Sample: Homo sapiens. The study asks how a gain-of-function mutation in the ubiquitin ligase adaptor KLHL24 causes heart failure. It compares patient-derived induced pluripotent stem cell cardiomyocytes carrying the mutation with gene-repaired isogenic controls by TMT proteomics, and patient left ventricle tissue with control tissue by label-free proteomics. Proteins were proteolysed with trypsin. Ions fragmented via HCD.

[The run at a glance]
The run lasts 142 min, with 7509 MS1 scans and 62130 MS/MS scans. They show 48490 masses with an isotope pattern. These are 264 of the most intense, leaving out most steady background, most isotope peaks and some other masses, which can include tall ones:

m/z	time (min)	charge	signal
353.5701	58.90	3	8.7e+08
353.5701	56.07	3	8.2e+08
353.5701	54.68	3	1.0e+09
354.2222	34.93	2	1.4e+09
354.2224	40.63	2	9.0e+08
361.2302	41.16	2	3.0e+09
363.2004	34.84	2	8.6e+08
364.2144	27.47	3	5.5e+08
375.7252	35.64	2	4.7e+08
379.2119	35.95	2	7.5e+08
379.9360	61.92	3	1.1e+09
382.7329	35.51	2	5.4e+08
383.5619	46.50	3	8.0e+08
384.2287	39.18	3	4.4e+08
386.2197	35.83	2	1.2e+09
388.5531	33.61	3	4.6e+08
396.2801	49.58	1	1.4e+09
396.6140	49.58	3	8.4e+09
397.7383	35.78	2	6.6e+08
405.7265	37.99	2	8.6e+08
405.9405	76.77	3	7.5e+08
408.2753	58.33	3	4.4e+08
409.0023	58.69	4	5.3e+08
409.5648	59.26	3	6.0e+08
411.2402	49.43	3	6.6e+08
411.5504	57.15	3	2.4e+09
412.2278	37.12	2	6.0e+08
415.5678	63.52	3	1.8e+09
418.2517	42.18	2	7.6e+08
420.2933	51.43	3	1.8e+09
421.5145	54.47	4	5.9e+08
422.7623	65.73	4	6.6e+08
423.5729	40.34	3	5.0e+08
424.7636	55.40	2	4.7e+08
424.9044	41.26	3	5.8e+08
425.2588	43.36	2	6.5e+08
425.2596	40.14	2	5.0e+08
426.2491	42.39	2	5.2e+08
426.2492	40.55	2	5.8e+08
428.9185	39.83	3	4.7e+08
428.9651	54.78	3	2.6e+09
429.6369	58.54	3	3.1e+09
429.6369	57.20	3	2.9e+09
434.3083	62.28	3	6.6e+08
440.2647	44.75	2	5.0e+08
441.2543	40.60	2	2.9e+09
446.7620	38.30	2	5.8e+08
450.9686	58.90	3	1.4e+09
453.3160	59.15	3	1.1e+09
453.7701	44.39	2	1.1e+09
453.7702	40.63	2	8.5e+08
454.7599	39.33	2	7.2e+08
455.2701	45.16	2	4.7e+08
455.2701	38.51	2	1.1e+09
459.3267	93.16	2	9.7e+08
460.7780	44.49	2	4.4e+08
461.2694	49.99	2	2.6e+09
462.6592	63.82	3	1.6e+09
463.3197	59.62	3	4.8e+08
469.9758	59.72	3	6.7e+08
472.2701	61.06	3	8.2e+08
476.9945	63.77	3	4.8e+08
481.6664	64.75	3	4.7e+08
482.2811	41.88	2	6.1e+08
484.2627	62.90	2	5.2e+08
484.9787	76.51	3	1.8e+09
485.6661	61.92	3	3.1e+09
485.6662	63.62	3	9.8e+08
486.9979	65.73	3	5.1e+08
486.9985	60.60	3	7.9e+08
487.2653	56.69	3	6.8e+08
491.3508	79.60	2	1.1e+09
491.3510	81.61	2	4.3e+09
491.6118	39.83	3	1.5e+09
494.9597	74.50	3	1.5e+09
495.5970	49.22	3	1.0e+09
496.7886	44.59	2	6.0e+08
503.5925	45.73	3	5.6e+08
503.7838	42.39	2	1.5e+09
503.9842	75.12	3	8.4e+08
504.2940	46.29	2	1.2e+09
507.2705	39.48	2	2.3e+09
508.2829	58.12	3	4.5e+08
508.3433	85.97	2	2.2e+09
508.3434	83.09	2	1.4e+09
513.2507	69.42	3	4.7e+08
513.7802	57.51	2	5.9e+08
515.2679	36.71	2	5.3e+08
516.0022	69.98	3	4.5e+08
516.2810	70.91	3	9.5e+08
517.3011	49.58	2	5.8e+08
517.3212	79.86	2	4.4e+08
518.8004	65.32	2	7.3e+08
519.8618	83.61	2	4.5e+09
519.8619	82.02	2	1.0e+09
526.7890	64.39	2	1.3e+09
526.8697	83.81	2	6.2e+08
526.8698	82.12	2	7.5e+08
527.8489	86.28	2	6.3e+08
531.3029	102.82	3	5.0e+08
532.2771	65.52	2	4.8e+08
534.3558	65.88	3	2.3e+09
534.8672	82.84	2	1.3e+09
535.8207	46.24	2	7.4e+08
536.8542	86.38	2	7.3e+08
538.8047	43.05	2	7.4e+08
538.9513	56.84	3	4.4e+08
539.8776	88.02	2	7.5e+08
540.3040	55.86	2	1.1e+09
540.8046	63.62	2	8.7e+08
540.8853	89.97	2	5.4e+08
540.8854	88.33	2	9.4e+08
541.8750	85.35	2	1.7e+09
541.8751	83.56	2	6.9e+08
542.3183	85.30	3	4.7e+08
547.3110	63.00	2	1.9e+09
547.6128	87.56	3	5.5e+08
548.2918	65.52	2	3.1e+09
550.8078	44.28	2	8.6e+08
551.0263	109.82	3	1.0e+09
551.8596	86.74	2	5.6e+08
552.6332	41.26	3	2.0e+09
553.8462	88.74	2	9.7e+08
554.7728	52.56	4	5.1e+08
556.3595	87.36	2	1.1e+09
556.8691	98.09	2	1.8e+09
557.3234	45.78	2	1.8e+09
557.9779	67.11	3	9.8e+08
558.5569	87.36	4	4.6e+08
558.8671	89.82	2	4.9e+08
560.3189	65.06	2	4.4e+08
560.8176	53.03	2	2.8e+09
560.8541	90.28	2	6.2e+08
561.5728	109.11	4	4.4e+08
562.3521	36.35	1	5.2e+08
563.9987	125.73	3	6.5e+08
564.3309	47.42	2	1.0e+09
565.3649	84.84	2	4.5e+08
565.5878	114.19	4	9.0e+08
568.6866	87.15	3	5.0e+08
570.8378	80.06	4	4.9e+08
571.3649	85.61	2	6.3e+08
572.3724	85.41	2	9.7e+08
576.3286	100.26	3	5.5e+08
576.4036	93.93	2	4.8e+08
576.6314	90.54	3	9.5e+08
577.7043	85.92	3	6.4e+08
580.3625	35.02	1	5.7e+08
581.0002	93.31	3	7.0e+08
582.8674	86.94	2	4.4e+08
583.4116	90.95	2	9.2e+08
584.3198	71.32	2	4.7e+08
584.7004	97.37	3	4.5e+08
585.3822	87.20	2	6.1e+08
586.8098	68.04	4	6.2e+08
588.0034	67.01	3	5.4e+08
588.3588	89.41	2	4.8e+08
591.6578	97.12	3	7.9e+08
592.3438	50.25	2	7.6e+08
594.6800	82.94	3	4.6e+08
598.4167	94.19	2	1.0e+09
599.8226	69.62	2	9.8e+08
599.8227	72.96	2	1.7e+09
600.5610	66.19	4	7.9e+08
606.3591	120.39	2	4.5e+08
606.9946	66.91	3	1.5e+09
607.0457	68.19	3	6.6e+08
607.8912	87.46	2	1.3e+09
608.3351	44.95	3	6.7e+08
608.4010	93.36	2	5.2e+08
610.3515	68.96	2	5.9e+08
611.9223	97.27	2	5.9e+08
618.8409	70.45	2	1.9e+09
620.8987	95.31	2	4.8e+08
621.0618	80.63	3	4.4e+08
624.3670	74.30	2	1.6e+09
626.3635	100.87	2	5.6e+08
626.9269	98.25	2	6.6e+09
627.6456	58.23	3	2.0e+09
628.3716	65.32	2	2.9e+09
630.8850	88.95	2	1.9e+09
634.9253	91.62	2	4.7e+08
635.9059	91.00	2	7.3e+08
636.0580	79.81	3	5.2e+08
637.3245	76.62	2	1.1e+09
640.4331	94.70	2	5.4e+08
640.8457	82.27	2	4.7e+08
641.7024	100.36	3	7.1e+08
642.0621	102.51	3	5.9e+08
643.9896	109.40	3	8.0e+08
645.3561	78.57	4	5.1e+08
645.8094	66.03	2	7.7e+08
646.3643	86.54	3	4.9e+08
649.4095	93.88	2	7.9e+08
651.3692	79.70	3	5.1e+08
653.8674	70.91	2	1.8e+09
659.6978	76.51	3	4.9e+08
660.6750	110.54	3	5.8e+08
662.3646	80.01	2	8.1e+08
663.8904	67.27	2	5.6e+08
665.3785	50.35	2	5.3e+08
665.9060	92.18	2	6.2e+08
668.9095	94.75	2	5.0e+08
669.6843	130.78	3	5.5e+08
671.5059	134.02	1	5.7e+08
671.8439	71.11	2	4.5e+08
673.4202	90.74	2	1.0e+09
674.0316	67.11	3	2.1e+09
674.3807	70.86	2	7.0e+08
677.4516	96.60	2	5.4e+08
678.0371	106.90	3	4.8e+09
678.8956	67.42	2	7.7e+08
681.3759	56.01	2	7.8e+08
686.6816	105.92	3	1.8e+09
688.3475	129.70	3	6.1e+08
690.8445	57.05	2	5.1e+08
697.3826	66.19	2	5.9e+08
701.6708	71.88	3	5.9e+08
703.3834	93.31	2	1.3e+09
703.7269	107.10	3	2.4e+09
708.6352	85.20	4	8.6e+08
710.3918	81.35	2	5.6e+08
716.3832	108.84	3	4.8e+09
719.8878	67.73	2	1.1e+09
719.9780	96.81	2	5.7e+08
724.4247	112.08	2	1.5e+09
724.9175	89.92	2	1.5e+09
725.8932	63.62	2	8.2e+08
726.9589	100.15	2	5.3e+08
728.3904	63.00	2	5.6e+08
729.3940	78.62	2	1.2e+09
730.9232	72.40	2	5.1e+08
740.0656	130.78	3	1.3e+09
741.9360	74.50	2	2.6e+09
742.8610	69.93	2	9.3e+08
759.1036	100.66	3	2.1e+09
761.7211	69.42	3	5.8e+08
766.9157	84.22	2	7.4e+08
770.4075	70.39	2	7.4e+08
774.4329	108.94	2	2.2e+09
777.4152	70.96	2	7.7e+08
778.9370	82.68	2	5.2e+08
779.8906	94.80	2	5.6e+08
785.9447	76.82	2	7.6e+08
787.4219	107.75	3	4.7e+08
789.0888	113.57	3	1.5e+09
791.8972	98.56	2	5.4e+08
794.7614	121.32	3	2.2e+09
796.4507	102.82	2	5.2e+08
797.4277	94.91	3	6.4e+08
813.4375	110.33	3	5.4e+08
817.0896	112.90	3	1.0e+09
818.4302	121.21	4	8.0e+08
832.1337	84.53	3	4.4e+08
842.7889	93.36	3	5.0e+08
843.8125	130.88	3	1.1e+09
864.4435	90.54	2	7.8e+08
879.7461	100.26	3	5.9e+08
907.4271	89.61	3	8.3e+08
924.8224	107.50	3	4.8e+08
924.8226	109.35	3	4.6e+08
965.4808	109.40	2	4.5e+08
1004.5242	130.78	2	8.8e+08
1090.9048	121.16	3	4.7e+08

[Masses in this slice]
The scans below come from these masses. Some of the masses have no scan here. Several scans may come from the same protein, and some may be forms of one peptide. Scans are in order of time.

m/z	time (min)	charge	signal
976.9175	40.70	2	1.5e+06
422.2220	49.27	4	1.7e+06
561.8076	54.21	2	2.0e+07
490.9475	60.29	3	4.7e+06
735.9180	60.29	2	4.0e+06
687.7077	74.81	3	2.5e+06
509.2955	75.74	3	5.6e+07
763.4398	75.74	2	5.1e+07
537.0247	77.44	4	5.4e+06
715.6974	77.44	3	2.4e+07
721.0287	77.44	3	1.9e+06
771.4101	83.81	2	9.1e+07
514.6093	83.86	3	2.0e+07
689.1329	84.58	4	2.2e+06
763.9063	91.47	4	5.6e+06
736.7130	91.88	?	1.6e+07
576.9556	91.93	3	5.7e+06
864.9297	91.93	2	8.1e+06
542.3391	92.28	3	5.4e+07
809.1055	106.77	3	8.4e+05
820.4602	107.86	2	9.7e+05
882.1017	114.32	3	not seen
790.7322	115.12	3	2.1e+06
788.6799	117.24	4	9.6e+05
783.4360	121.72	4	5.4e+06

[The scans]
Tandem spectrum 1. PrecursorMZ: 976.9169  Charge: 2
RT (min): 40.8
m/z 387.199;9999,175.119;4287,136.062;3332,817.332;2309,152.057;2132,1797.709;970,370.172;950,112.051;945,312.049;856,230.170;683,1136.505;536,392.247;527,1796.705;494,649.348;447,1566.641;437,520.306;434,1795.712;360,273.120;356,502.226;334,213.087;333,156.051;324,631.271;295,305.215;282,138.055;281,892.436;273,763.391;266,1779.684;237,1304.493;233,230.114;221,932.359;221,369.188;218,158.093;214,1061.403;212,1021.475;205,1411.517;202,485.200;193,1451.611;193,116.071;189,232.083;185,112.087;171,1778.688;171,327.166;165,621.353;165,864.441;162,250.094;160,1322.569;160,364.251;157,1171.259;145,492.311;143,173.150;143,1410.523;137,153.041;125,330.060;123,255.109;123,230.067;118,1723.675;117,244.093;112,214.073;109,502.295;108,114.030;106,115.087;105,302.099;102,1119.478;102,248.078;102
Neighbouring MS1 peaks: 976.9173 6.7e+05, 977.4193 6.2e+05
Explained peaks: 175.12 is y1 +R | 387.20 is y3 +PD | 502.23 is y4 +D | 631.27 is y5 +E | 817.33 is y7 +GE | 932.36 is y8 +D | 1061.40 is y9 +E | 1304.49 is y11 +NE | 392.25 is b1 +(tmtpro)-S | 520.31 is b2 +Q | 649.35 is b3 +E | 763.39 is b4 +N | 892.44 is b5 +E | 1021.48 is b6 +E | 1136.51 is b7 +D | 1322.57 is b9 +GE | 1451.61 is b10 +E | 1566.64 is b11 +D | 158.09 is y1-NH3 | 273.12 is y2-NH3 | 369.19 is y3-H2O | 370.17 is y3-NH3 | 485.20 is y4-NH3 | 502.30 is b2-H2O | 1119.48 is b7-NH3 | 364.25 is a1 | 492.31 is a2 | 621.35 is a3 | 864.44 is a5 | 213.09 is int(DP) | 244.09 is int(EN) | 302.10 is int(EDG) | 112.09 is imm. R-NH3 | 305.22 is tag ion
Interpretation: (tmtpro)-SQENEEDGEEDPDR
How sure: 0.99
Other contenders: n/a
Protein: Presenilin-2 (PSEN2, P49810)

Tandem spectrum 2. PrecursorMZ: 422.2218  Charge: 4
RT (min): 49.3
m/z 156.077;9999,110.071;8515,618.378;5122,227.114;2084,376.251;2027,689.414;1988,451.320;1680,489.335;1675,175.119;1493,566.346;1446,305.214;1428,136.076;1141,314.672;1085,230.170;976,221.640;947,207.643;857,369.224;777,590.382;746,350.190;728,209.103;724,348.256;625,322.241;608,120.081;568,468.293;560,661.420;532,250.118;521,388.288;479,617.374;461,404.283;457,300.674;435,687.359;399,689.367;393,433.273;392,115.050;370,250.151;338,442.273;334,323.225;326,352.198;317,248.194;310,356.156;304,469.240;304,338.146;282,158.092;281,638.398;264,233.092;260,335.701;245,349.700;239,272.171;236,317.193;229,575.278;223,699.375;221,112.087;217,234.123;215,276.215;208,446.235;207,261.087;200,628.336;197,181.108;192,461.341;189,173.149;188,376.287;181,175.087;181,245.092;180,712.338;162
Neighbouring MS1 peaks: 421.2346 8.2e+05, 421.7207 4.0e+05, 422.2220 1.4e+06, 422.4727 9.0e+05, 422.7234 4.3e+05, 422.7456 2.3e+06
Explained peaks: 175.12 is y1 +R | 317.19 is y3 +AA | 446.24 is y4 +E | 575.28 is y5 +E | 712.34 is y6 +H | 433.27 is b1 +(tmtpro)-Q | 349.70 is b4^2 +AGH | 158.09 is y1-NH3 | 110.07 is imm. H | 112.09 is imm. R-NH3 | 136.08 is imm. Y | 305.21 is tag ion
Interpretation: (tmtpro)-QAGHYLHEEAAR
How sure: 0.99
Other contenders: n/a
Protein: Calcineurin-binding protein cabin-1 (CABIN1, Q9Y6J0)
Probable co-eluting peptide: (tmtpro)-HGEAVVPPR (3+, m/z 422.58): 272.17 is y2 | 369.22 is y3 | 468.29 is y4 | 628.34 is b3 | 638.40 is y6 | 699.38 is b4

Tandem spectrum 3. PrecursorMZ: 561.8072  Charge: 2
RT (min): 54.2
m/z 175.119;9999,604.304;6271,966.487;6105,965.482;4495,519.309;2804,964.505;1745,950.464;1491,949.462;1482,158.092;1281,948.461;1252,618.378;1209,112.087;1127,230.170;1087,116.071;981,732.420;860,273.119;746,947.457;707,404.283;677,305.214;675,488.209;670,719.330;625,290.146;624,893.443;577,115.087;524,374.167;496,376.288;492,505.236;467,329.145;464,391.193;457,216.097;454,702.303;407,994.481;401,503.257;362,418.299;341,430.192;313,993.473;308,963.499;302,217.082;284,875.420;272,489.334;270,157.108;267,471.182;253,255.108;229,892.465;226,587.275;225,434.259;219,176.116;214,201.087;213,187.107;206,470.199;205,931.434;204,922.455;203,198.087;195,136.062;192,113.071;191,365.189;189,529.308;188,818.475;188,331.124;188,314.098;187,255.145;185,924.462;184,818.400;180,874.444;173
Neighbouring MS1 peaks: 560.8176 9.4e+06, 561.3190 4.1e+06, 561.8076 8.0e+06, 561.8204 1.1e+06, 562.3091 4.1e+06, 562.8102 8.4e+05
Explained peaks: 175.12 is y1 +R | 290.15 is y2 +D | 391.19 is y3 +T | 505.24 is y4 +N | 604.30 is y5 +V | 719.33 is y6 +D | 404.28 is b1 +(tmtpro)-V | 519.31 is b2 +D | 618.38 is b3 +V | 732.42 is b4 +N | 157.11 is y1-H2O | 158.09 is y1-NH3 | 273.12 is y2-NH3 | 374.17 is y3-NH3 | 488.21 is y4-NH3 | 587.28 is y5-NH3 | 702.30 is y6-NH3 | 376.29 is a1 | 198.09 is int(NT-H2O) | 216.10 is int(NT) | 217.08 is int(TD) | 329.15 is int(DVN) | 331.12 is int(NTD) | 430.19 is int(DVNT) | 112.09 is imm. R-NH3 | 305.21 is tag ion
Interpretation: (tmtpro)-VDVNTDR
How sure: 0.99
Other contenders: n/a
Protein: 45 kDa calcium-binding protein (SDF4, Q9BRK5)

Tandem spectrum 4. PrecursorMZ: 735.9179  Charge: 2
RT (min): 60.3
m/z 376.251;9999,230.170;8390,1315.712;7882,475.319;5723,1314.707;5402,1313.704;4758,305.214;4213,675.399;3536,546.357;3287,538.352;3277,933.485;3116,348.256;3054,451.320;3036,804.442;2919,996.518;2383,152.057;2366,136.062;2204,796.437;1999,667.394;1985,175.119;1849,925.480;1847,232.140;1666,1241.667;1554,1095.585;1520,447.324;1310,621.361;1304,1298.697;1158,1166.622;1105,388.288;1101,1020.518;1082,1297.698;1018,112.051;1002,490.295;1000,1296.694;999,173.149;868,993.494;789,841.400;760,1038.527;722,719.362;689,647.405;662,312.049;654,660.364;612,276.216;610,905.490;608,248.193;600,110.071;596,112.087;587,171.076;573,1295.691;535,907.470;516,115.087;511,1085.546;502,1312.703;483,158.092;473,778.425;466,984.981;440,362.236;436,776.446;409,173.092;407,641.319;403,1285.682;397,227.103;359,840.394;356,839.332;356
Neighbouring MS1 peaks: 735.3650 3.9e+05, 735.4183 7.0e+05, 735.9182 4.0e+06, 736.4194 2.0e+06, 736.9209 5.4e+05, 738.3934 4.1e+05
Explained peaks: 451.32 is y1 +K(tmtpro) | 538.35 is y2 +S | 667.39 is y3 +E | 796.44 is y4 +E | 925.48 is y5 +E | 996.52 is y6 +A | 1095.59 is y7 +V | 376.25 is b1 +(tmtpro)-A | 475.32 is b2 +V | 546.36 is b3 +A | 675.40 is b4 +E | 804.44 is b5 +E | 933.49 is b6 +E | 1020.52 is b7 +S | 778.43 is y4-H2O | 907.47 is y5-H2O | 348.26 is a1 | 447.32 is a2 | 647.41 is a4 | 776.45 is a5 | 905.49 is a6 | 305.21 is tag ion
Interpretation: (tmtpro)-AVAEEESK(tmtpro)
How sure: 0.99
Other contenders: n/a
Protein: Cytoplasmic 60S subunit biogenesis factor ZNF622 (ZNF622, Q969S3)

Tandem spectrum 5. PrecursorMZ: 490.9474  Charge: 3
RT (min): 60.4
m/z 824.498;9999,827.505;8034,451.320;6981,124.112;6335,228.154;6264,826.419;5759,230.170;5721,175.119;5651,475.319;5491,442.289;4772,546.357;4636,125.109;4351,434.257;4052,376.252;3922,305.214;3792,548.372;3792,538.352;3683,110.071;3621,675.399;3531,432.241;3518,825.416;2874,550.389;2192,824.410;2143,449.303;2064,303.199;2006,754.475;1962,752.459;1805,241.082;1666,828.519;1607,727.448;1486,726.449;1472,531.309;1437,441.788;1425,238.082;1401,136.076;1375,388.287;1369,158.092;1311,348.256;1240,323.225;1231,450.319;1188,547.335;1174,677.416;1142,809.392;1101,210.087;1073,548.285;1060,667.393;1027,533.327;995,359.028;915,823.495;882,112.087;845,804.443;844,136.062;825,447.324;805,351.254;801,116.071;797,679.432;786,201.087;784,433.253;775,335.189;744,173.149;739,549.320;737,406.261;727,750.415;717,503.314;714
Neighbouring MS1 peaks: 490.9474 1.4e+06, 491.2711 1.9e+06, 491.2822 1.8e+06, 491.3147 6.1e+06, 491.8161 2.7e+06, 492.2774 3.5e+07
Same neutral mass as scan 4, in a different charge state and at about the same time. Recurring here: that scan's b1, b2, b3, b4, b5, y1, y2 and y3.
Explained peaks: 451.32 is y1 +K(tmtpro) | 538.35 is y2 +S | 667.39 is y3 +E | 376.25 is b1 +(tmtpro)-A | 475.32 is b2 +V | 546.36 is b3 +A | 675.40 is b4 +E | 804.44 is b5 +E | 348.26 is a1 | 447.32 is a2 | 305.21 is tag ion
Interpretation: (tmtpro)-AVAEEESK(tmtpro)
How sure: 0.99
Other contenders: n/a
Protein: Cytoplasmic 60S subunit biogenesis factor ZNF622 (ZNF622, Q969S3)

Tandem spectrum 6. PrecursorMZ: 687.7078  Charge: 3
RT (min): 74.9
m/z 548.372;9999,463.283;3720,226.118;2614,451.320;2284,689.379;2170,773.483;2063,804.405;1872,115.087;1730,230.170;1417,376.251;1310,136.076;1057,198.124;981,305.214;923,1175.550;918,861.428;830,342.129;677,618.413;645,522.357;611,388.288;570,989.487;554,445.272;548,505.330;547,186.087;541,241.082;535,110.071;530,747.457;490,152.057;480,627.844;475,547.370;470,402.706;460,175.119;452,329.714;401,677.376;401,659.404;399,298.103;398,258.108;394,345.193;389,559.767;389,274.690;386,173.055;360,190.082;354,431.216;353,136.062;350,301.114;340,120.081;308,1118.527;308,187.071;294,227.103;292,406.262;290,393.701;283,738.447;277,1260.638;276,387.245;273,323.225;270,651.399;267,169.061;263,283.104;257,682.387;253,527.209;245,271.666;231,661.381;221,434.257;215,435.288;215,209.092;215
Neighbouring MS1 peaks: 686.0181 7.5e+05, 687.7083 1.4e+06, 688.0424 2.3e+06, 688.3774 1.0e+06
Explained peaks: 451.32 is y1 +K(tmtpro) | 548.37 is y2 +P | 274.69 is y2^2 | 773.48 is y4 +PQ | 387.25 is y4^2 | 376.25 is b1 +(tmtpro)-A | 463.28 is b2 +S | 689.38 is b4 +PE | 804.41 is b5 +D | 861.43 is b6 +G | 989.49 is b7 +Q | 1118.53 is b8 +E | 1175.55 is b9 +G | 659.40 is y3-NH3 | 445.27 is b2-H2O | 435.29 is a2 | 661.38 is a4 | 169.06 is int(EG-H2O) | 173.06 is int(DG) | 186.09 is int(GQ) | 187.07 is int(EG) | 198.12 is int(PQ-CO) | 209.09 is int(PE-H2O) | 226.12 is int(PQ) | 227.10 is int(PE) | 258.11 is int(QE) | 301.11 is int(DGQ) | 342.13 is int(PED) | 527.21 is int(PEDGQ) | 305.21 is tag ion
Interpretation: (tmtpro)-ASPEDGQEGLPQPK(tmtpro)
How sure: 0.99
Other contenders: n/a
Protein: Calcineurin-binding protein cabin-1 (CABIN1, Q9Y6J0)

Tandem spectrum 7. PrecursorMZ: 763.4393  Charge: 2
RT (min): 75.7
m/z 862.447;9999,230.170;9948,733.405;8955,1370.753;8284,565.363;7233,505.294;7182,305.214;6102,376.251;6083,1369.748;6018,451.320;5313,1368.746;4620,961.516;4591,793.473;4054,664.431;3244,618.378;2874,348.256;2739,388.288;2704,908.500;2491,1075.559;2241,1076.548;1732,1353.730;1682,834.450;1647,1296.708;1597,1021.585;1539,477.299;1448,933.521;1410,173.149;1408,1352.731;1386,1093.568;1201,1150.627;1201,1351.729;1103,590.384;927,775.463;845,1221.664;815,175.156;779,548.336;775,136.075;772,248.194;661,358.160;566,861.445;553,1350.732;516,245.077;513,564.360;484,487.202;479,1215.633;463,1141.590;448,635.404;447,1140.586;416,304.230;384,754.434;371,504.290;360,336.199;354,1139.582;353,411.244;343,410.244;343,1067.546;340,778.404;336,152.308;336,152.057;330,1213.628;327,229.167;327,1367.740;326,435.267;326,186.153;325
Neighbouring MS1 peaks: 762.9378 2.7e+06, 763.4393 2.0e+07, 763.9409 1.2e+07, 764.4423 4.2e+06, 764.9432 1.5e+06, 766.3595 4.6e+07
Explained peaks: 451.32 is y1 +K(tmtpro) | 565.36 is y2 +N | 664.43 is y3 +V | 793.47 is y4 +E | 908.50 is y5 +D | 1021.59 is y6 +L | 1150.63 is y7 +E | 376.25 is b1 +(tmtpro)-A | 505.29 is b2 +E | 618.38 is b3 +L | 733.41 is b4 +D | 862.45 is b5 +E | 961.52 is b6 +V | 1075.56 is b7 +N | 548.34 is y2-NH3 | 775.46 is y4-H2O | 348.26 is a1 | 477.30 is a2 | 590.38 is a3 | 834.45 is a5 | 933.52 is a6 | 754.43 is precursor-H2O^2 | 245.08 is int(DE) | 358.16 is int(ELD) | 487.20 is int(ELDE) | 305.21 is tag ion
Interpretation: (tmtpro)-AELDEVNK(tmtpro)
How sure: 0.99
Other contenders: n/a
Protein: Lamin-B2 (LMNB2, Q03252)

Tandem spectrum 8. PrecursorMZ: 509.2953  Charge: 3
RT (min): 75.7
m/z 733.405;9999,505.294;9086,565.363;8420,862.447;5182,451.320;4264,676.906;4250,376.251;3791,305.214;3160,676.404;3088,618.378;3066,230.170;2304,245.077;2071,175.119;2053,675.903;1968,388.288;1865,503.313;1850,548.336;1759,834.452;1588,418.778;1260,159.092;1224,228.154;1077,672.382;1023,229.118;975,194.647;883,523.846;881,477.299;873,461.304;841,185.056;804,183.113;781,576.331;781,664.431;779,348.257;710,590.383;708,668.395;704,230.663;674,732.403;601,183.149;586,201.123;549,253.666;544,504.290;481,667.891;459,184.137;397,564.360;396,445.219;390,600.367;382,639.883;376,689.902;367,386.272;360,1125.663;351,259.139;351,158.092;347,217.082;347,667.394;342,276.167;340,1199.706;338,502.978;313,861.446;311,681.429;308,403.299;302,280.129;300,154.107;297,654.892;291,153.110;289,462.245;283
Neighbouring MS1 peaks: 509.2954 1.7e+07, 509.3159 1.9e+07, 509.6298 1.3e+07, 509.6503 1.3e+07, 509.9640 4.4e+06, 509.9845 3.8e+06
The same neutral mass as scan 7, at another charge and at about the same time. Recurring here: that scan's b1, b2, b3, b4, b5, y1, y2 and y3.
Explained peaks: 451.32 is y1 +K(tmtpro) | 565.36 is y2 +N | 664.43 is y3 +V | 376.25 is b1 +(tmtpro)-A | 505.29 is b2 +E | 618.38 is b3 +L | 733.41 is b4 +D | 862.45 is b5 +E | 548.34 is y2-NH3 | 600.37 is b3-H2O | 348.26 is a1 | 477.30 is a2 | 590.38 is a3 | 834.45 is a5 | 201.12 is int(LD-CO) | 217.08 is int(DE-CO) | 229.12 is int(LD) | 245.08 is int(DE) | 305.21 is tag ion
Interpretation: (tmtpro)-AELDEVNK(tmtpro)
How sure: 0.99
Other contenders: n/a
Protein: Lamin-B2 (LMNB2, Q03252)

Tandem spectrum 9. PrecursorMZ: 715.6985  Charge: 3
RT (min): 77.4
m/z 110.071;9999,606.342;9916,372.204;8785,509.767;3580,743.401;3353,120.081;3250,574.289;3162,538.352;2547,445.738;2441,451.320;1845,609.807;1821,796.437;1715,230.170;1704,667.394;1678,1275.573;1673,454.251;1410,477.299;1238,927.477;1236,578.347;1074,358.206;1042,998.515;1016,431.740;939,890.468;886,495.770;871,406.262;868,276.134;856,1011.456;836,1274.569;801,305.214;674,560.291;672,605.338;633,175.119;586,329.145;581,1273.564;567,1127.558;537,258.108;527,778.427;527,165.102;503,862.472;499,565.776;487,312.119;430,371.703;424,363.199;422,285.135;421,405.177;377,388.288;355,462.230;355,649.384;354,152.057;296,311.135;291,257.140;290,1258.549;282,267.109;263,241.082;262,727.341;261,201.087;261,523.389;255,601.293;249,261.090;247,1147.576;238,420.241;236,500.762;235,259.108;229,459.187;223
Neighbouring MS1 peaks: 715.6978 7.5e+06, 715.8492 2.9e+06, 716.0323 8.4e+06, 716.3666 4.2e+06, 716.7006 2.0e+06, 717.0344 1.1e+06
Explained peaks: 451.32 is y1 +K(tmtpro) | 538.35 is y2 +S | 667.39 is y3 +E | 796.44 is y4 +E | 927.48 is y5 +M | 998.52 is y6 +A | 1127.56 is y7 +E | 406.26 is b1 +(tmtpro)-T | 477.30 is b2 +A | 606.34 is b3 +E | 743.40 is b4 +H | 372.20 is b4^2 | 890.47 is b5 +F | 445.74 is b5^2 | 509.77 is b6^2 +Q | 1147.58 is b7 +E | 574.29 is b7^2 | 609.81 is b8^2 +A | 649.38 is y3-H2O | 778.43 is y4-H2O | 363.20 is b4-H2O^2 | 500.76 is b6-H2O^2 | 565.78 is b7-NH3^2 | 601.29 is b8-NH3^2 | 578.35 is a3 | 862.47 is a5 | 201.09 is int(AE) | 257.14 is int(HF-CO) | 258.11 is int(QE) | 261.09 is int(ME) | 267.11 is int(EH) | 276.13 is int(FQ) | 285.14 is int(HF) | 311.14 is int(QEA-H2O) | 329.15 is int(QEA) | 405.18 is int(FQE) | 110.07 is imm. H | 120.08 is imm. F | 305.21 is tag ion
Interpretation: (tmtpro)-TAEHFQEAMEESK(tmtpro)
How sure: 0.99
Other contenders: n/a
Protein: 45 kDa calcium-binding protein (SDF4, Q9BRK5)

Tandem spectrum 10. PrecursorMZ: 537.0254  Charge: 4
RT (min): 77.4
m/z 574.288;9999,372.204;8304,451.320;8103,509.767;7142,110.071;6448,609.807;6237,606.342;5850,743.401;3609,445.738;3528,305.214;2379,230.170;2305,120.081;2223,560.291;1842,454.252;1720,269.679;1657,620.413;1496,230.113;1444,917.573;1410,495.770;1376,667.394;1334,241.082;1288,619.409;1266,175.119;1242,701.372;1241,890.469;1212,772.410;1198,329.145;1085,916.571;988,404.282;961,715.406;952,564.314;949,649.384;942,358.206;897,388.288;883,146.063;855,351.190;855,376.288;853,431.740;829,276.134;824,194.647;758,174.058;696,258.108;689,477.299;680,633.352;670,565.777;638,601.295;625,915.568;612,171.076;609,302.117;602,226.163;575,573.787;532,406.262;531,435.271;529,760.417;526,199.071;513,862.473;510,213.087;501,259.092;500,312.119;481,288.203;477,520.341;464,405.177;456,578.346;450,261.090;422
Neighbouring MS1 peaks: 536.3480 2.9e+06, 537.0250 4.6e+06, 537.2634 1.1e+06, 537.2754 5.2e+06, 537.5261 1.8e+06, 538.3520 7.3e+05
The same neutral mass as scan 9, at another charge and at about the same time. The peaks in common include scan 9's b4^2, b5, b5^2, b6^2, b7^2, b8^2, y1 and y3.
Explained peaks: 451.32 is y1 +K(tmtpro) | 226.16 is y1^2 | 269.68 is y2^2 +S | 667.39 is y3 +E | 406.26 is b1 +(tmtpro)-T | 477.30 is b2 +A | 606.34 is b3 +E | 743.40 is b4 +H | 372.20 is b4^2 | 890.47 is b5 +F | 445.74 is b5^2 | 509.77 is b6^2 +Q | 574.29 is b7^2 +E | 609.81 is b8^2 +A | 520.34 is y2-H2O | 649.38 is y3-H2O | 565.78 is b7-NH3^2 | 601.30 is b8-NH3^2 | 578.35 is a3 | 715.41 is a4 | 862.47 is a5 | 230.11 is int(QE-CO) | 241.08 is int(EE-H2O) | 258.11 is int(QE) | 259.09 is int(EE) | 261.09 is int(ME) | 276.13 is int(FQ) | 329.15 is int(QEA) | 405.18 is int(FQE) | 110.07 is imm. H | 120.08 is imm. F | 305.21 is tag ion
Interpretation: (tmtpro)-TAEHFQEAMEESK(tmtpro)
How sure: 0.99
Other contenders: n/a
Protein: 45 kDa calcium-binding protein (SDF4, Q9BRK5)

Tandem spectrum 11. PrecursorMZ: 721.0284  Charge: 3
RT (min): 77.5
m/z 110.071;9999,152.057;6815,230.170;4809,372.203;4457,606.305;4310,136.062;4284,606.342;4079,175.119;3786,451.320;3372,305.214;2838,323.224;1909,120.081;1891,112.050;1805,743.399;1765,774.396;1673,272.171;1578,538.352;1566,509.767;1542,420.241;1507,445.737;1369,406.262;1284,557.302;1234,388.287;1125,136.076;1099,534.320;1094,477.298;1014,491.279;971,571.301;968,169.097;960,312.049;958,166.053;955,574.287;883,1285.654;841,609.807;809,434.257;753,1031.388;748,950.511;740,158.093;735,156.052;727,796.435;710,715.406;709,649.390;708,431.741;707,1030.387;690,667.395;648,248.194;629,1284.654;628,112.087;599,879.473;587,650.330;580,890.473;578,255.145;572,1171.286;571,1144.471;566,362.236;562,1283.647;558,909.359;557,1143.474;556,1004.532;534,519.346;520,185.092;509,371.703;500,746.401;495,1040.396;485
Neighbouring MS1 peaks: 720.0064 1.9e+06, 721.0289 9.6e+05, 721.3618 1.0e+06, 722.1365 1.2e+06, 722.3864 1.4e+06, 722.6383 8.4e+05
Relative to scan 9, this peptide measures about 15.99 Da heavier. The peaks in common include scan 9's b5^2, b6^2, b7^2, b8^2, y1, y2, y3 and y4.
Explained peaks: 451.32 is y1 +K(tmtpro) | 538.35 is y2 +S | 667.40 is y3 +E | 796.44 is y4 +E | 406.26 is b1 +(tmtpro)-T | 477.30 is b2 +A | 606.34 is b3 +E | 743.40 is b4 +H | 372.20 is b4^2 | 890.47 is b5 +F | 445.74 is b5^2 | 509.77 is b6^2 +Q | 574.29 is b7^2 +E | 609.81 is b8^2 +A | 649.39 is y3-H2O | 879.47 is y5-CH4SO | 950.51 is y6-CH4SO | 715.41 is a4 | 110.07 is imm. H | 120.08 is imm. F | 305.21 is tag ion
Interpretation: (tmtpro)-TAEHFQEAM(ox)EESK(tmtpro)
How sure: 0.99
Other contenders: n/a
Protein: 45 kDa calcium-binding protein (SDF4, Q9BRK5)

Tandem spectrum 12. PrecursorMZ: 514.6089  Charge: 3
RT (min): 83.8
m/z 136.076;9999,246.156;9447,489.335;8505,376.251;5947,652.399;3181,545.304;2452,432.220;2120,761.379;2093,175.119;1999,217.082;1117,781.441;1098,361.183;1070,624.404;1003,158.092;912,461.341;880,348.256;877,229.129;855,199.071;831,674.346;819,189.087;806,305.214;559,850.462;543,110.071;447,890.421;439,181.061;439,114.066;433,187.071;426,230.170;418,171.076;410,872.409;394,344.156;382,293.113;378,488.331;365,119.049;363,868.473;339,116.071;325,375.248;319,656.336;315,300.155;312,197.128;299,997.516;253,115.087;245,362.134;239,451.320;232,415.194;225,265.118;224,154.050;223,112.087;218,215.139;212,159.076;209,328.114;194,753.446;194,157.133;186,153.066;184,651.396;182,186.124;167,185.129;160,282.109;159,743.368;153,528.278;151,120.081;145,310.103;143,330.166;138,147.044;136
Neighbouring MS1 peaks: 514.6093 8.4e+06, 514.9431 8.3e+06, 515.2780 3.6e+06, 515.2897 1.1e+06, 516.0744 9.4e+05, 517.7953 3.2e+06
Explained peaks: 175.12 is y1 +R | 246.16 is y2 +A | 361.18 is y3 +D | 432.22 is y4 +A | 545.30 is y5 +L | 674.35 is y6 +E | 761.38 is y7 +S | 890.42 is y8 +E | 376.25 is b1 +(tmtpro)-A | 489.34 is b2 +L | 652.40 is b3 +Y | 781.44 is b4 +E | 868.47 is b5 +S | 997.52 is b6 +E | 158.09 is y1-NH3 | 229.13 is y2-NH3 | 344.16 is y3-NH3 | 415.19 is y4-NH3 | 528.28 is y5-NH3 | 656.34 is y6-H2O | 743.37 is y7-H2O | 872.41 is y8-H2O | 850.46 is b5-H2O | 348.26 is a1 | 461.34 is a2 | 624.40 is a3 | 753.45 is a4 | 157.13 is int(LA-CO) | 159.08 is int(AD-CO) | 185.13 is int(LA) | 187.07 is int(AD) | 189.09 is int(ES-CO) | 199.07 is int(ES-H2O) | 217.08 is int(ES) | 265.12 is int(YE-CO) | 293.11 is int(YE) | 300.16 is int(LAD) | 330.17 is int(SEL) | 112.09 is imm. R-NH3 | 136.08 is imm. Y | 305.21 is tag ion
Interpretation: (tmtpro)-ALYESELADAR
How sure: 0.99
Other contenders: n/a
Protein: Lamin-B2 (LMNB2, Q03252)

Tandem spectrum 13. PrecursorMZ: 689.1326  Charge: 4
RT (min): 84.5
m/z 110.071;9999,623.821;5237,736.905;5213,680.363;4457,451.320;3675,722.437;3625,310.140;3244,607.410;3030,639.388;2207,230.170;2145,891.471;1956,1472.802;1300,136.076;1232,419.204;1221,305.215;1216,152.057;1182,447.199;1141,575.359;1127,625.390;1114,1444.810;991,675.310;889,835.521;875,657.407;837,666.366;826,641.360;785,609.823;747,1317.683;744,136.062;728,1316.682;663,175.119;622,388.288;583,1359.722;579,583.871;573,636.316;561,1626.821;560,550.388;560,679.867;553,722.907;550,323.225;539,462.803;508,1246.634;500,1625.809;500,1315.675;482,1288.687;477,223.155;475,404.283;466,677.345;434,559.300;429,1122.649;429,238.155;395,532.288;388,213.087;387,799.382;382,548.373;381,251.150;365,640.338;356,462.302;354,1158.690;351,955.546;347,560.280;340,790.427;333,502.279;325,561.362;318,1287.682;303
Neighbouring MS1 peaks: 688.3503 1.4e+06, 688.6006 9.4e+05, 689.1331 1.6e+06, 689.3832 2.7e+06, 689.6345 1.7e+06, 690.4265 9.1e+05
Explained peaks: 451.32 is y1 +K(tmtpro) | 550.39 is y2 +V | 607.41 is y3 +G | 722.44 is y4 +N(deam) | 835.52 is y5 +L | 641.36 is y9^2 | 404.28 is b1 +(tmtpro)-V | 502.28 is b6^2 | 559.30 is b7^2 +N | 1246.63 is b8 +E | 623.82 is b8^2 | 1359.72 is b9 +I | 680.36 is b9^2 | 1472.80 is b10 +L | 736.91 is b10^2 | 891.47 is b13^2 +PPD | 640.34 is b14^3 +H | 955.55 is y6-NH3 | 561.36 is a3 | 1444.81 is a10 | 213.09 is int(PD) | 223.16 is int(HL-CO) | 251.15 is int(HL) | 310.14 is int(PPD) | 447.20 is int(PPDH) | 560.28 is int(PPDHL) | 675.31 is int(PPDHLN(deam)) | 110.07 is imm. H | 305.22 is tag ion
Interpretation: (tmtpro)-VANREENEILPPDHLN(deam)GVK(tmtpro)
How sure: 0.99
Other contenders: n/a
Protein: 45 kDa calcium-binding protein (SDF4, Q9BRK5)

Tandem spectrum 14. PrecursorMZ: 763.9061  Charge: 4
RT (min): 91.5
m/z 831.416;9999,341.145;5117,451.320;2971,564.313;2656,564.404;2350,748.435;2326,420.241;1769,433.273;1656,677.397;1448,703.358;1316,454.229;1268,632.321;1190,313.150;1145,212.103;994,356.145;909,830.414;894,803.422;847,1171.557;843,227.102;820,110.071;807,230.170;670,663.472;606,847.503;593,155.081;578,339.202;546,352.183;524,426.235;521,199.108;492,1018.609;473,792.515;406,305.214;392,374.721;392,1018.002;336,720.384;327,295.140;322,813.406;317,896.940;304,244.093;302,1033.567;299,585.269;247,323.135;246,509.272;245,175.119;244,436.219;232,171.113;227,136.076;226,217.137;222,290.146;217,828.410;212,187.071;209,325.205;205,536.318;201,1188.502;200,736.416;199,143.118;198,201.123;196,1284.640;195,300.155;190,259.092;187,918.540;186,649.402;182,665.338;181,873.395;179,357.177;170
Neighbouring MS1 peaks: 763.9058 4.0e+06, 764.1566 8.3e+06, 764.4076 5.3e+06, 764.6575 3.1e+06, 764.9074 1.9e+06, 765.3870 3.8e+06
Explained peaks: 451.32 is y1 +K(tmtpro) | 564.40 is y2 +L | 663.47 is y3 +V | 792.52 is y4 +E | 1018.61 is y6 +PE | 433.27 is b1 +(tmtpro)-Q | 564.31 is b2 +M | 677.40 is b3 +I | 748.44 is b4 +A | 847.50 is b5 +V | 918.54 is b6 +A | 1033.57 is b7 +D | 828.41 is b12^2 | 896.94 is b13^2 +H | 1018.00 is b15^2 +LE | 830.41 is b19^3 | 536.32 is a2 | 649.40 is a3 | 356.15 is int(EPE) | 357.18 is int(AVAD) | 110.07 is imm. H | 305.21 is tag ion
Interpretation: (tmtpro)-QMIAVADENQNHHLEPEEVLK(tmtpro)
How sure: 0.99
Other contenders: n/a
Protein: 45 kDa calcium-binding protein (SDF4, Q9BRK5)

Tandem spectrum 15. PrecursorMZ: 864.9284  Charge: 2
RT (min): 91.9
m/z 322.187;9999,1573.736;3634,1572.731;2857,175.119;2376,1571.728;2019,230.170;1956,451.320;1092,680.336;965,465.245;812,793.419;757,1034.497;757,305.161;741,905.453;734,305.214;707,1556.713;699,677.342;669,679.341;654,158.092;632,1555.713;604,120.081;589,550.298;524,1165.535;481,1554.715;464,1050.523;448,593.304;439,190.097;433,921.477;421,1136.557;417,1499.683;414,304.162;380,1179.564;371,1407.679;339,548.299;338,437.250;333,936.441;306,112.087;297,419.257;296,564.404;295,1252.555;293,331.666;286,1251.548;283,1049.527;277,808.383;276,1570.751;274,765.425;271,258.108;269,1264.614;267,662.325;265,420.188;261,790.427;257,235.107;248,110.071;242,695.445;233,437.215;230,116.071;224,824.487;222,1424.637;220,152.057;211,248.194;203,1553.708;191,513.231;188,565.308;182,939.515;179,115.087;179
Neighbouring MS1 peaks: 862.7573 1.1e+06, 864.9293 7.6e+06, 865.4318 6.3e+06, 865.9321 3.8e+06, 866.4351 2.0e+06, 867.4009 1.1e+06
Explained peaks: 175.12 is y1 +R | 322.19 is y2 +F | 437.22 is y3 +D | 550.30 is y4 +L | 679.34 is y5 +E | 808.38 is y6 +E | 936.44 is y7 +Q | 1049.53 is y8 +L | 1136.56 is y9 +S | 1264.61 is y10 +Q | 465.25 is b1 +(tmtpro)-C(cam) | 593.30 is b2 +Q | 680.34 is b3 +S | 793.42 is b4 +L | 921.48 is b5 +Q | 1050.52 is b6 +E | 1179.56 is b7 +E | 1407.68 is b9 +LD | 158.09 is y1-NH3 | 305.16 is y2-NH3 | 420.19 is y3-NH3 | 662.33 is b3-H2O | 437.25 is a1 | 565.31 is a2 | 765.43 is a4 | 258.11 is int(QE) | 112.09 is imm. R-NH3 | 120.08 is imm. F | 305.21 is tag ion
Interpretation: (tmtpro)-C(cam)QSLQEELDFR
How sure: 0.99
Other contenders: n/a
Protein: Lamin-B2 (LMNB2, Q03252)

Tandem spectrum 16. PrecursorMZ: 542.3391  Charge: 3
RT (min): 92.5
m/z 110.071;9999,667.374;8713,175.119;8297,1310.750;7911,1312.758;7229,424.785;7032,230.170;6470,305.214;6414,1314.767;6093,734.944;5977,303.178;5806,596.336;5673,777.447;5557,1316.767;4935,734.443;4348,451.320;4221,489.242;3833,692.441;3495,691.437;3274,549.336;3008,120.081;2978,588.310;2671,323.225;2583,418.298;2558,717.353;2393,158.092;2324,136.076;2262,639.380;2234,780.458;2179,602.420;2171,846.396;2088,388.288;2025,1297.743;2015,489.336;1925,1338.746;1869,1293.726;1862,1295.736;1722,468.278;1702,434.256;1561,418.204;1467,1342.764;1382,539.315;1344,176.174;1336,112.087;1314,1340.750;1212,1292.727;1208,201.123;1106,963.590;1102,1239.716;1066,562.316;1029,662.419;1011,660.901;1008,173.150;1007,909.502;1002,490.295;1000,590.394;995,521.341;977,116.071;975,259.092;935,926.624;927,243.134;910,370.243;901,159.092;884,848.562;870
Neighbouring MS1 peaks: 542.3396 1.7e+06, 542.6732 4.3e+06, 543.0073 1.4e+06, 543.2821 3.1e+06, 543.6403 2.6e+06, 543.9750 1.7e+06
Explained peaks: 175.12 is y1 +R | 848.56 is y4 +IQK(tmtpro) | 424.79 is y4^2 | 963.59 is y5 +D | 549.34 is b2 +(tmtpro)-PF | 662.42 is b3 +L | 777.45 is b4 +D | 158.09 is y1-NH3 | 590.39 is y2-NH3 | 521.34 is a2 | 112.09 is imm. R-NH3 | 120.08 is imm. F | 305.21 is tag ion
Interpretation: (tmtpro)-PFLDIQK(tmtpro)R
How sure: 0.98
Other contenders: n/a
Protein: NADH dehydrogenase [ubiquinone] iron-sulfur protein 5 (NDUFS5, O43920)

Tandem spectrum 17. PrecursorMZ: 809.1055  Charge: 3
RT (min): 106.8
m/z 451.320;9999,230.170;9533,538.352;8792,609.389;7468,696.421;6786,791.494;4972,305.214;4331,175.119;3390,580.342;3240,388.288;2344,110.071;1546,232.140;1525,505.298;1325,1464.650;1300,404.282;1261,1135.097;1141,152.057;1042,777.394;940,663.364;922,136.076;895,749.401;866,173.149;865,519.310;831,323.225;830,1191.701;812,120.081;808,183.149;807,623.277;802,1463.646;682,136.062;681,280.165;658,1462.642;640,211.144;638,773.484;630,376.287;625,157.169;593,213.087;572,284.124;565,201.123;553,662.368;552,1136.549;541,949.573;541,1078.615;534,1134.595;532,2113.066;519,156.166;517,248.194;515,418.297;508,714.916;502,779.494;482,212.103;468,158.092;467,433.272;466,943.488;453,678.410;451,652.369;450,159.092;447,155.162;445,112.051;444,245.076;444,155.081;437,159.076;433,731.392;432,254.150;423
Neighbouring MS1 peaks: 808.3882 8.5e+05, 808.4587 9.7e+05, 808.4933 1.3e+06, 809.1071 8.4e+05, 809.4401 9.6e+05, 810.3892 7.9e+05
Explained peaks: 175.12 is y1 +R | 949.57 is y5 | 1078.62 is y6 +E | 1191.70 is y7 +L | 404.28 is b1 +(tmtpro)-V | 519.31 is b2 +D | 777.39 is b4 +EE | 158.09 is y1-NH3 | 376.29 is a1 | 749.40 is a4 | 305.21 is tag ion
Interpretation: (tmtpro)-VDEETQEVLENLK(tmtpro)DR
How sure: 0.90
Other contenders: n/a
Protein: 45 kDa calcium-binding protein (SDF4, Q9BRK5)

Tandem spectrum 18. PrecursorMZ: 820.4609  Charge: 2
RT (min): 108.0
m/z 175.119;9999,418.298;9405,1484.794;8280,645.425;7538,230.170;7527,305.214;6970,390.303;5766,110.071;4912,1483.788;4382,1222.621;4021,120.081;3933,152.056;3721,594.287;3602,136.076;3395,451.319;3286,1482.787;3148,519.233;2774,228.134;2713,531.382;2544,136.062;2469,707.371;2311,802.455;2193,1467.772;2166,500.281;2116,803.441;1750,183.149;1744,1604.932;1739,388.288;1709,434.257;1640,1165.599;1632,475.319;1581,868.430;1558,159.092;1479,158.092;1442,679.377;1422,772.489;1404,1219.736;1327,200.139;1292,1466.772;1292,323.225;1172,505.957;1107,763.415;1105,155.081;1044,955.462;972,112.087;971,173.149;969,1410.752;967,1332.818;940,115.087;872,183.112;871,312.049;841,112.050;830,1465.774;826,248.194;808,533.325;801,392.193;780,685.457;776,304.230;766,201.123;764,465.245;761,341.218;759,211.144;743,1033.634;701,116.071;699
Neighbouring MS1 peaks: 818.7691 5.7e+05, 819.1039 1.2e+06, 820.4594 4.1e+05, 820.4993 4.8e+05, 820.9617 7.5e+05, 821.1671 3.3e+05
Explained peaks: 175.12 is y1 +R | 868.43 is y7 | 955.46 is y8 +S | 1165.60 is y10 +PL | 1222.62 is y11 +G | 418.30 is b1 +(tmtpro)-I | 475.32 is b2 +G | 685.46 is b4 +PL | 772.49 is b5 +S | 158.09 is y1-NH3 | 392.19 is y3-NH3 | 390.30 is a1 | 112.09 is imm. R-NH3 | 120.08 is imm. F | 136.08 is imm. Y | 305.21 is tag ion
Interpretation: (tmtpro)-IGPLSPFTNAYR
How sure: 0.90
Other contenders: n/a
Protein: Transcription initiation protein SPT3 homolog (SUPT3H, O75486)

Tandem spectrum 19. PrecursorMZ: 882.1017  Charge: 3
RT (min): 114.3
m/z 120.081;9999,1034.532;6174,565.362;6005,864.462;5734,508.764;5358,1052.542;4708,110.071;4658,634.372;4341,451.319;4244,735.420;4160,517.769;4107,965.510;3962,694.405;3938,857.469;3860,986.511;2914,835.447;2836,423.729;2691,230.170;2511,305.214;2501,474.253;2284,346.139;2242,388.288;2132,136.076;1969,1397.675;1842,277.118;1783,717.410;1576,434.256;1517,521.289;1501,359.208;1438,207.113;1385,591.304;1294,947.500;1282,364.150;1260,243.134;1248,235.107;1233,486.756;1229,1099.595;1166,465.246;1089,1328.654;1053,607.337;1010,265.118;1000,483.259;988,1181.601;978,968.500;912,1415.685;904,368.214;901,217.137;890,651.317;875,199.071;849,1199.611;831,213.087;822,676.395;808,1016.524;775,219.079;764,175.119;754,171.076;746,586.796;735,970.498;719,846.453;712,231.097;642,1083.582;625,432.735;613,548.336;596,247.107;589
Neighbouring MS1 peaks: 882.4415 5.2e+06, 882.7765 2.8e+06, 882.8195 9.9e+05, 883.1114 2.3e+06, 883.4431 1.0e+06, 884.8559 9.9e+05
Explained peaks: 175.12 is y1 +R | 970.50 is y7 | 1083.58 is y8 +L | 607.34 is b4 | 835.45 is b6 +ID | 486.76 is b7^2 +H | 586.80 is b9^2 +AE | 651.32 is b10^2 +E | 110.07 is imm. H | 136.08 is imm. Y | 305.21 is tag ion
Interpretation: (tmtpro)-SSAGIDHAEEMELLLENYYR
How sure: 0.90
Other contenders: n/a
Protein: Magnesium transporter MRS2 homolog, mitochondrial (MRS2, Q9HD23)

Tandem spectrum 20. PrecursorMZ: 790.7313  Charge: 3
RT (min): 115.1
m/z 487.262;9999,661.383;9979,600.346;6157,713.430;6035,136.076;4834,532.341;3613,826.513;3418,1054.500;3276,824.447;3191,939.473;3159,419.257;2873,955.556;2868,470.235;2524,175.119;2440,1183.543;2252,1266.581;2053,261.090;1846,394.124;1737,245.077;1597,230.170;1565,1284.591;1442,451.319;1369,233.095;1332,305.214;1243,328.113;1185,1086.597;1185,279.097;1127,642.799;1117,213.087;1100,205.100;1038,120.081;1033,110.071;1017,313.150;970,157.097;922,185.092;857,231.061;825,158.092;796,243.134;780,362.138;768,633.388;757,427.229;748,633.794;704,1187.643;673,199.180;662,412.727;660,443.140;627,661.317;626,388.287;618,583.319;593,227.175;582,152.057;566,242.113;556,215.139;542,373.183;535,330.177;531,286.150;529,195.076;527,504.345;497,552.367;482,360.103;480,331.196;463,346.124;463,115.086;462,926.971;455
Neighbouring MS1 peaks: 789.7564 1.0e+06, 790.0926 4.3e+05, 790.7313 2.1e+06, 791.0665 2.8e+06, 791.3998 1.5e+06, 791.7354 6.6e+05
Explained peaks: 175.12 is y1 +R | 487.26 is y5 | 600.35 is y6 +L | 713.43 is y7 +I | 826.51 is y8 +L | 955.56 is y9 +E | 1086.60 is y10 +M | 1187.64 is y11 +T | 419.26 is b1 +(tmtpro)-N | 532.34 is b2 +L | 661.38 is b3 +E | 824.45 is b4 +Y | 939.47 is b5 +D | 1054.50 is b6 +D | 1183.54 is b7 +E | 1284.59 is b8 +T | 158.09 is y1-NH3 | 286.15 is y3-NH3 | 373.18 is y4-NH3 | 470.24 is y5-NH3 | 583.32 is y6-NH3 | 1266.58 is b8-H2O | 504.35 is a2 | 633.39 is a3 | 157.10 is int(PS-CO) | 185.09 is int(PS) | 199.18 is int(LI-CO) | 205.10 is int(TM-CO) | 215.14 is int(LE-CO) | 227.18 is int(LI) | 231.06 is int(DD) | 233.10 is int(TM) | 242.11 is int(PSG) | 243.13 is int(LE) | 245.08 is int(DE) | 261.09 is int(ME) | 279.10 is int(YD) | 313.15 is int(PSGA) | 328.11 is int(DET-H2O) | 346.12 is int(DET) | 360.10 is int(DDE) | 362.14 is int(ETM) | 394.12 is int(YDD) | 136.08 is imm. Y | 305.21 is tag ion
Interpretation: (tmtpro)-NLEYDDETMELILPSGAR
How sure: 0.99
Other contenders: n/a
Protein: Cytoplasmic 60S subunit biogenesis factor ZNF622 (ZNF622, Q969S3)

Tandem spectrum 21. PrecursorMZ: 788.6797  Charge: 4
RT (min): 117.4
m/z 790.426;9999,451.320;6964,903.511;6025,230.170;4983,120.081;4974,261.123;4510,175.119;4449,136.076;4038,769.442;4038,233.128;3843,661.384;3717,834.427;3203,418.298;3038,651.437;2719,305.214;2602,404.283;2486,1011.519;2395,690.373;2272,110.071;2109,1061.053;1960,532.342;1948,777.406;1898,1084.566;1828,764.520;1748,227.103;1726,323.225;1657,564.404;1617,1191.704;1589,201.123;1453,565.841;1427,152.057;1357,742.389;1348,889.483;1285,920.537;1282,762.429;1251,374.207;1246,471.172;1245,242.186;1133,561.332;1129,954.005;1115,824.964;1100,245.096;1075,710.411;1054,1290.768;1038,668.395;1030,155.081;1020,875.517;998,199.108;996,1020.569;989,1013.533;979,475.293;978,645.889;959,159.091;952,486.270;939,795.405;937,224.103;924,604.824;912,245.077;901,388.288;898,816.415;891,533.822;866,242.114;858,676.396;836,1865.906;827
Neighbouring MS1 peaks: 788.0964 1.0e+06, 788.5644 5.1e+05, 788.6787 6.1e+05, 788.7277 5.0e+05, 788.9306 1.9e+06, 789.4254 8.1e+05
Explained peaks: 175.12 is y1 +R | 475.29 is y5^2 | 1191.70 is y7 +LE | 1290.77 is y8 +V | 645.89 is y8^2 | 710.41 is y9^2 +E | 824.96 is y11^2 +TQ | 889.48 is y12^2 +E | 954.01 is y13^2 +E | 1011.52 is y14^2 +D | 1061.05 is y15^2 +V | 565.84 is b7^2 | 305.21 is tag ion
Interpretation: LNEELK(tmtpro)VDEETQEVLENLK(tmtpro)DR
How sure: 0.99
Other contenders: n/a
Protein: 45 kDa calcium-binding protein (SDF4, Q9BRK5)

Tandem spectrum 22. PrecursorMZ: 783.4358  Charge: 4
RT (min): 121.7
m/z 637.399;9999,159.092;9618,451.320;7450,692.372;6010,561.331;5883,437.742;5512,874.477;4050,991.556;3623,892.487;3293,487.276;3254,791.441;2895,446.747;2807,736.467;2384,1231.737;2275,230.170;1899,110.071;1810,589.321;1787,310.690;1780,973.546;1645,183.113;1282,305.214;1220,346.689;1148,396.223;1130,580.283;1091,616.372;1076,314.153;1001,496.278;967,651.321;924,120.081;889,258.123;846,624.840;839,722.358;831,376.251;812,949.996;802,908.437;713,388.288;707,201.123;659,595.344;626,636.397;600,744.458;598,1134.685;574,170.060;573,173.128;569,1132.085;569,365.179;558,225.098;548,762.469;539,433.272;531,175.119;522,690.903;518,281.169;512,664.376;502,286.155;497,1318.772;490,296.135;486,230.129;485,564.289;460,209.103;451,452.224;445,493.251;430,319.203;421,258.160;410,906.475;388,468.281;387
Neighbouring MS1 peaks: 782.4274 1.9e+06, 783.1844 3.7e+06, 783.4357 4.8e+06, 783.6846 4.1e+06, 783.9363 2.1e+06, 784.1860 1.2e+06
Explained peaks: 451.32 is y1 +K(tmtpro) | 637.40 is y2 +W | 319.20 is y2^2 | 736.47 is y3 +V | 1134.69 is y7 | 1231.74 is y8 +P | 616.37 is y8^2 | 1318.77 is y9 +S | 376.25 is b1 +(tmtpro)-A | 433.27 is b2 +G | 561.33 is b3 +Q | 692.37 is b4 +M | 791.44 is b5 +V | 892.49 is b6 +T | 991.56 is b7 +V | 906.48 is b16^2 | 950.00 is b17^2 +S | 310.69 is y2-NH3^2 | 874.48 is b6-H2O | 973.55 is b7-H2O | 1132.09 is b21-H2O^2 | 664.38 is a4 | 173.13 is int(VT-CO) | 183.11 is int(VT-H2O) | 201.12 is int(VT) | 209.10 is int(AH) | 225.10 is int(HS) | 230.13 is int(WA-CO) | 258.12 is int(WA) | 258.16 is int(VW-CO) | 286.16 is int(VW) | 296.14 is int(AHS) | 496.28 is int(PPSTL) | 595.34 is int(PPSTLV) | 110.07 is imm. H | 159.09 is imm. W | 305.21 is tag ion
Interpretation: (tmtpro)-AGQMVTVWAAGAGVAHSPPSTLVWK(tmtpro) selected as M+1
How sure: 0.99
Other contenders: n/a
Protein: Lamin-B2 (LMNB2, Q03252)

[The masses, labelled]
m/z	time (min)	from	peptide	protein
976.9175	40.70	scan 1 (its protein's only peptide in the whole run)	(tmtpro)-SQENEEDGEEDPDR	PSEN2 (rests on one peptide)
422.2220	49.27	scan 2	(tmtpro)-QAGHYLHEEAAR	CABIN1
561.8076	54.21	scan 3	(tmtpro)-VDVNTDR	SDF4
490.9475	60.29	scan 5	(tmtpro)-AVAEEESK(tmtpro)	ZNF622
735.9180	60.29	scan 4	(tmtpro)-AVAEEESK(tmtpro)	ZNF622
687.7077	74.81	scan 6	(tmtpro)-ASPEDGQEGLPQPK(tmtpro)	CABIN1
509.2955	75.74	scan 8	(tmtpro)-AELDEVNK(tmtpro)	LMNB2
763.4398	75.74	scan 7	(tmtpro)-AELDEVNK(tmtpro)	LMNB2
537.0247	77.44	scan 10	(tmtpro)-TAEHFQEAMEESK(tmtpro)	SDF4
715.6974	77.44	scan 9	(tmtpro)-TAEHFQEAMEESK(tmtpro)	SDF4
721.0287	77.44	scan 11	(tmtpro)-TAEHFQEAM(ox)EESK(tmtpro)	SDF4
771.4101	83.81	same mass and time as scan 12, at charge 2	(tmtpro)-ALYESELADAR	LMNB2
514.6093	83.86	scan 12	(tmtpro)-ALYESELADAR	LMNB2
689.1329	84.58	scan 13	(tmtpro)-VANREENEILPPDHLN(deam)GVK(tmtpro)	SDF4
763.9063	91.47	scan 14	(tmtpro)-QMIAVADENQNHHLEPEEVLK(tmtpro)	SDF4
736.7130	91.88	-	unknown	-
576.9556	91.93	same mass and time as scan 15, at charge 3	(tmtpro)-C(cam)QSLQEELDFR	LMNB2
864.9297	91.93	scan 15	(tmtpro)-C(cam)QSLQEELDFR	LMNB2
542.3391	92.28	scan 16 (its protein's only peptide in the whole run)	(tmtpro)-PFLDIQK(tmtpro)R	NDUFS5 (rests on one peptide)
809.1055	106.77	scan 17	(tmtpro)-VDEETQEVLENLK(tmtpro)DR	SDF4
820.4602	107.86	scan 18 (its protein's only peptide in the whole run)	(tmtpro)-IGPLSPFTNAYR	SUPT3H (rests on one peptide)
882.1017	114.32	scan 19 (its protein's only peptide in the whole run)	(tmtpro)-SSAGIDHAEEMELLLENYYR	MRS2 (rests on one peptide)
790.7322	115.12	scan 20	(tmtpro)-NLEYDDETMELILPSGAR	ZNF622
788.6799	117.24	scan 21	LNEELK(tmtpro)VDEETQEVLENLK(tmtpro)DR	SDF4
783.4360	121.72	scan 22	(tmtpro)-AGQMVTVWAAGAGVAHSPPSTLVWK(tmtpro) selected as M+1	LMNB2

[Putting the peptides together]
- Scans 2 and 6: 2 peptides of Calcineurin-binding protein cabin-1 (CABIN1, Q9Y6J0). These scans cover residues 1232-1243 and 1694-1707 of its 2220 residues.
- Scans 3, 9, 10, 11, 13, 14, 17 and 21: 6 peptides of 45 kDa calcium-binding protein (SDF4, Q9BRK5). These scans cover residues 48-66, 110-116, 131-143, 183-203 and 321-341 of its 362 residues.
- Scans 4, 5 and 20: 2 peptides of Cytoplasmic 60S subunit biogenesis factor ZNF622 (ZNF622, Q969S3). These scans cover residues 56-63 and 373-390 of its 477 residues.
- Scans 7, 8, 12, 15 and 22: 4 peptides of Lamin-B2 (LMNB2, Q03252). These scans cover residues 94-104, 126-133, 212-222 and 525-549 of its 620 residues.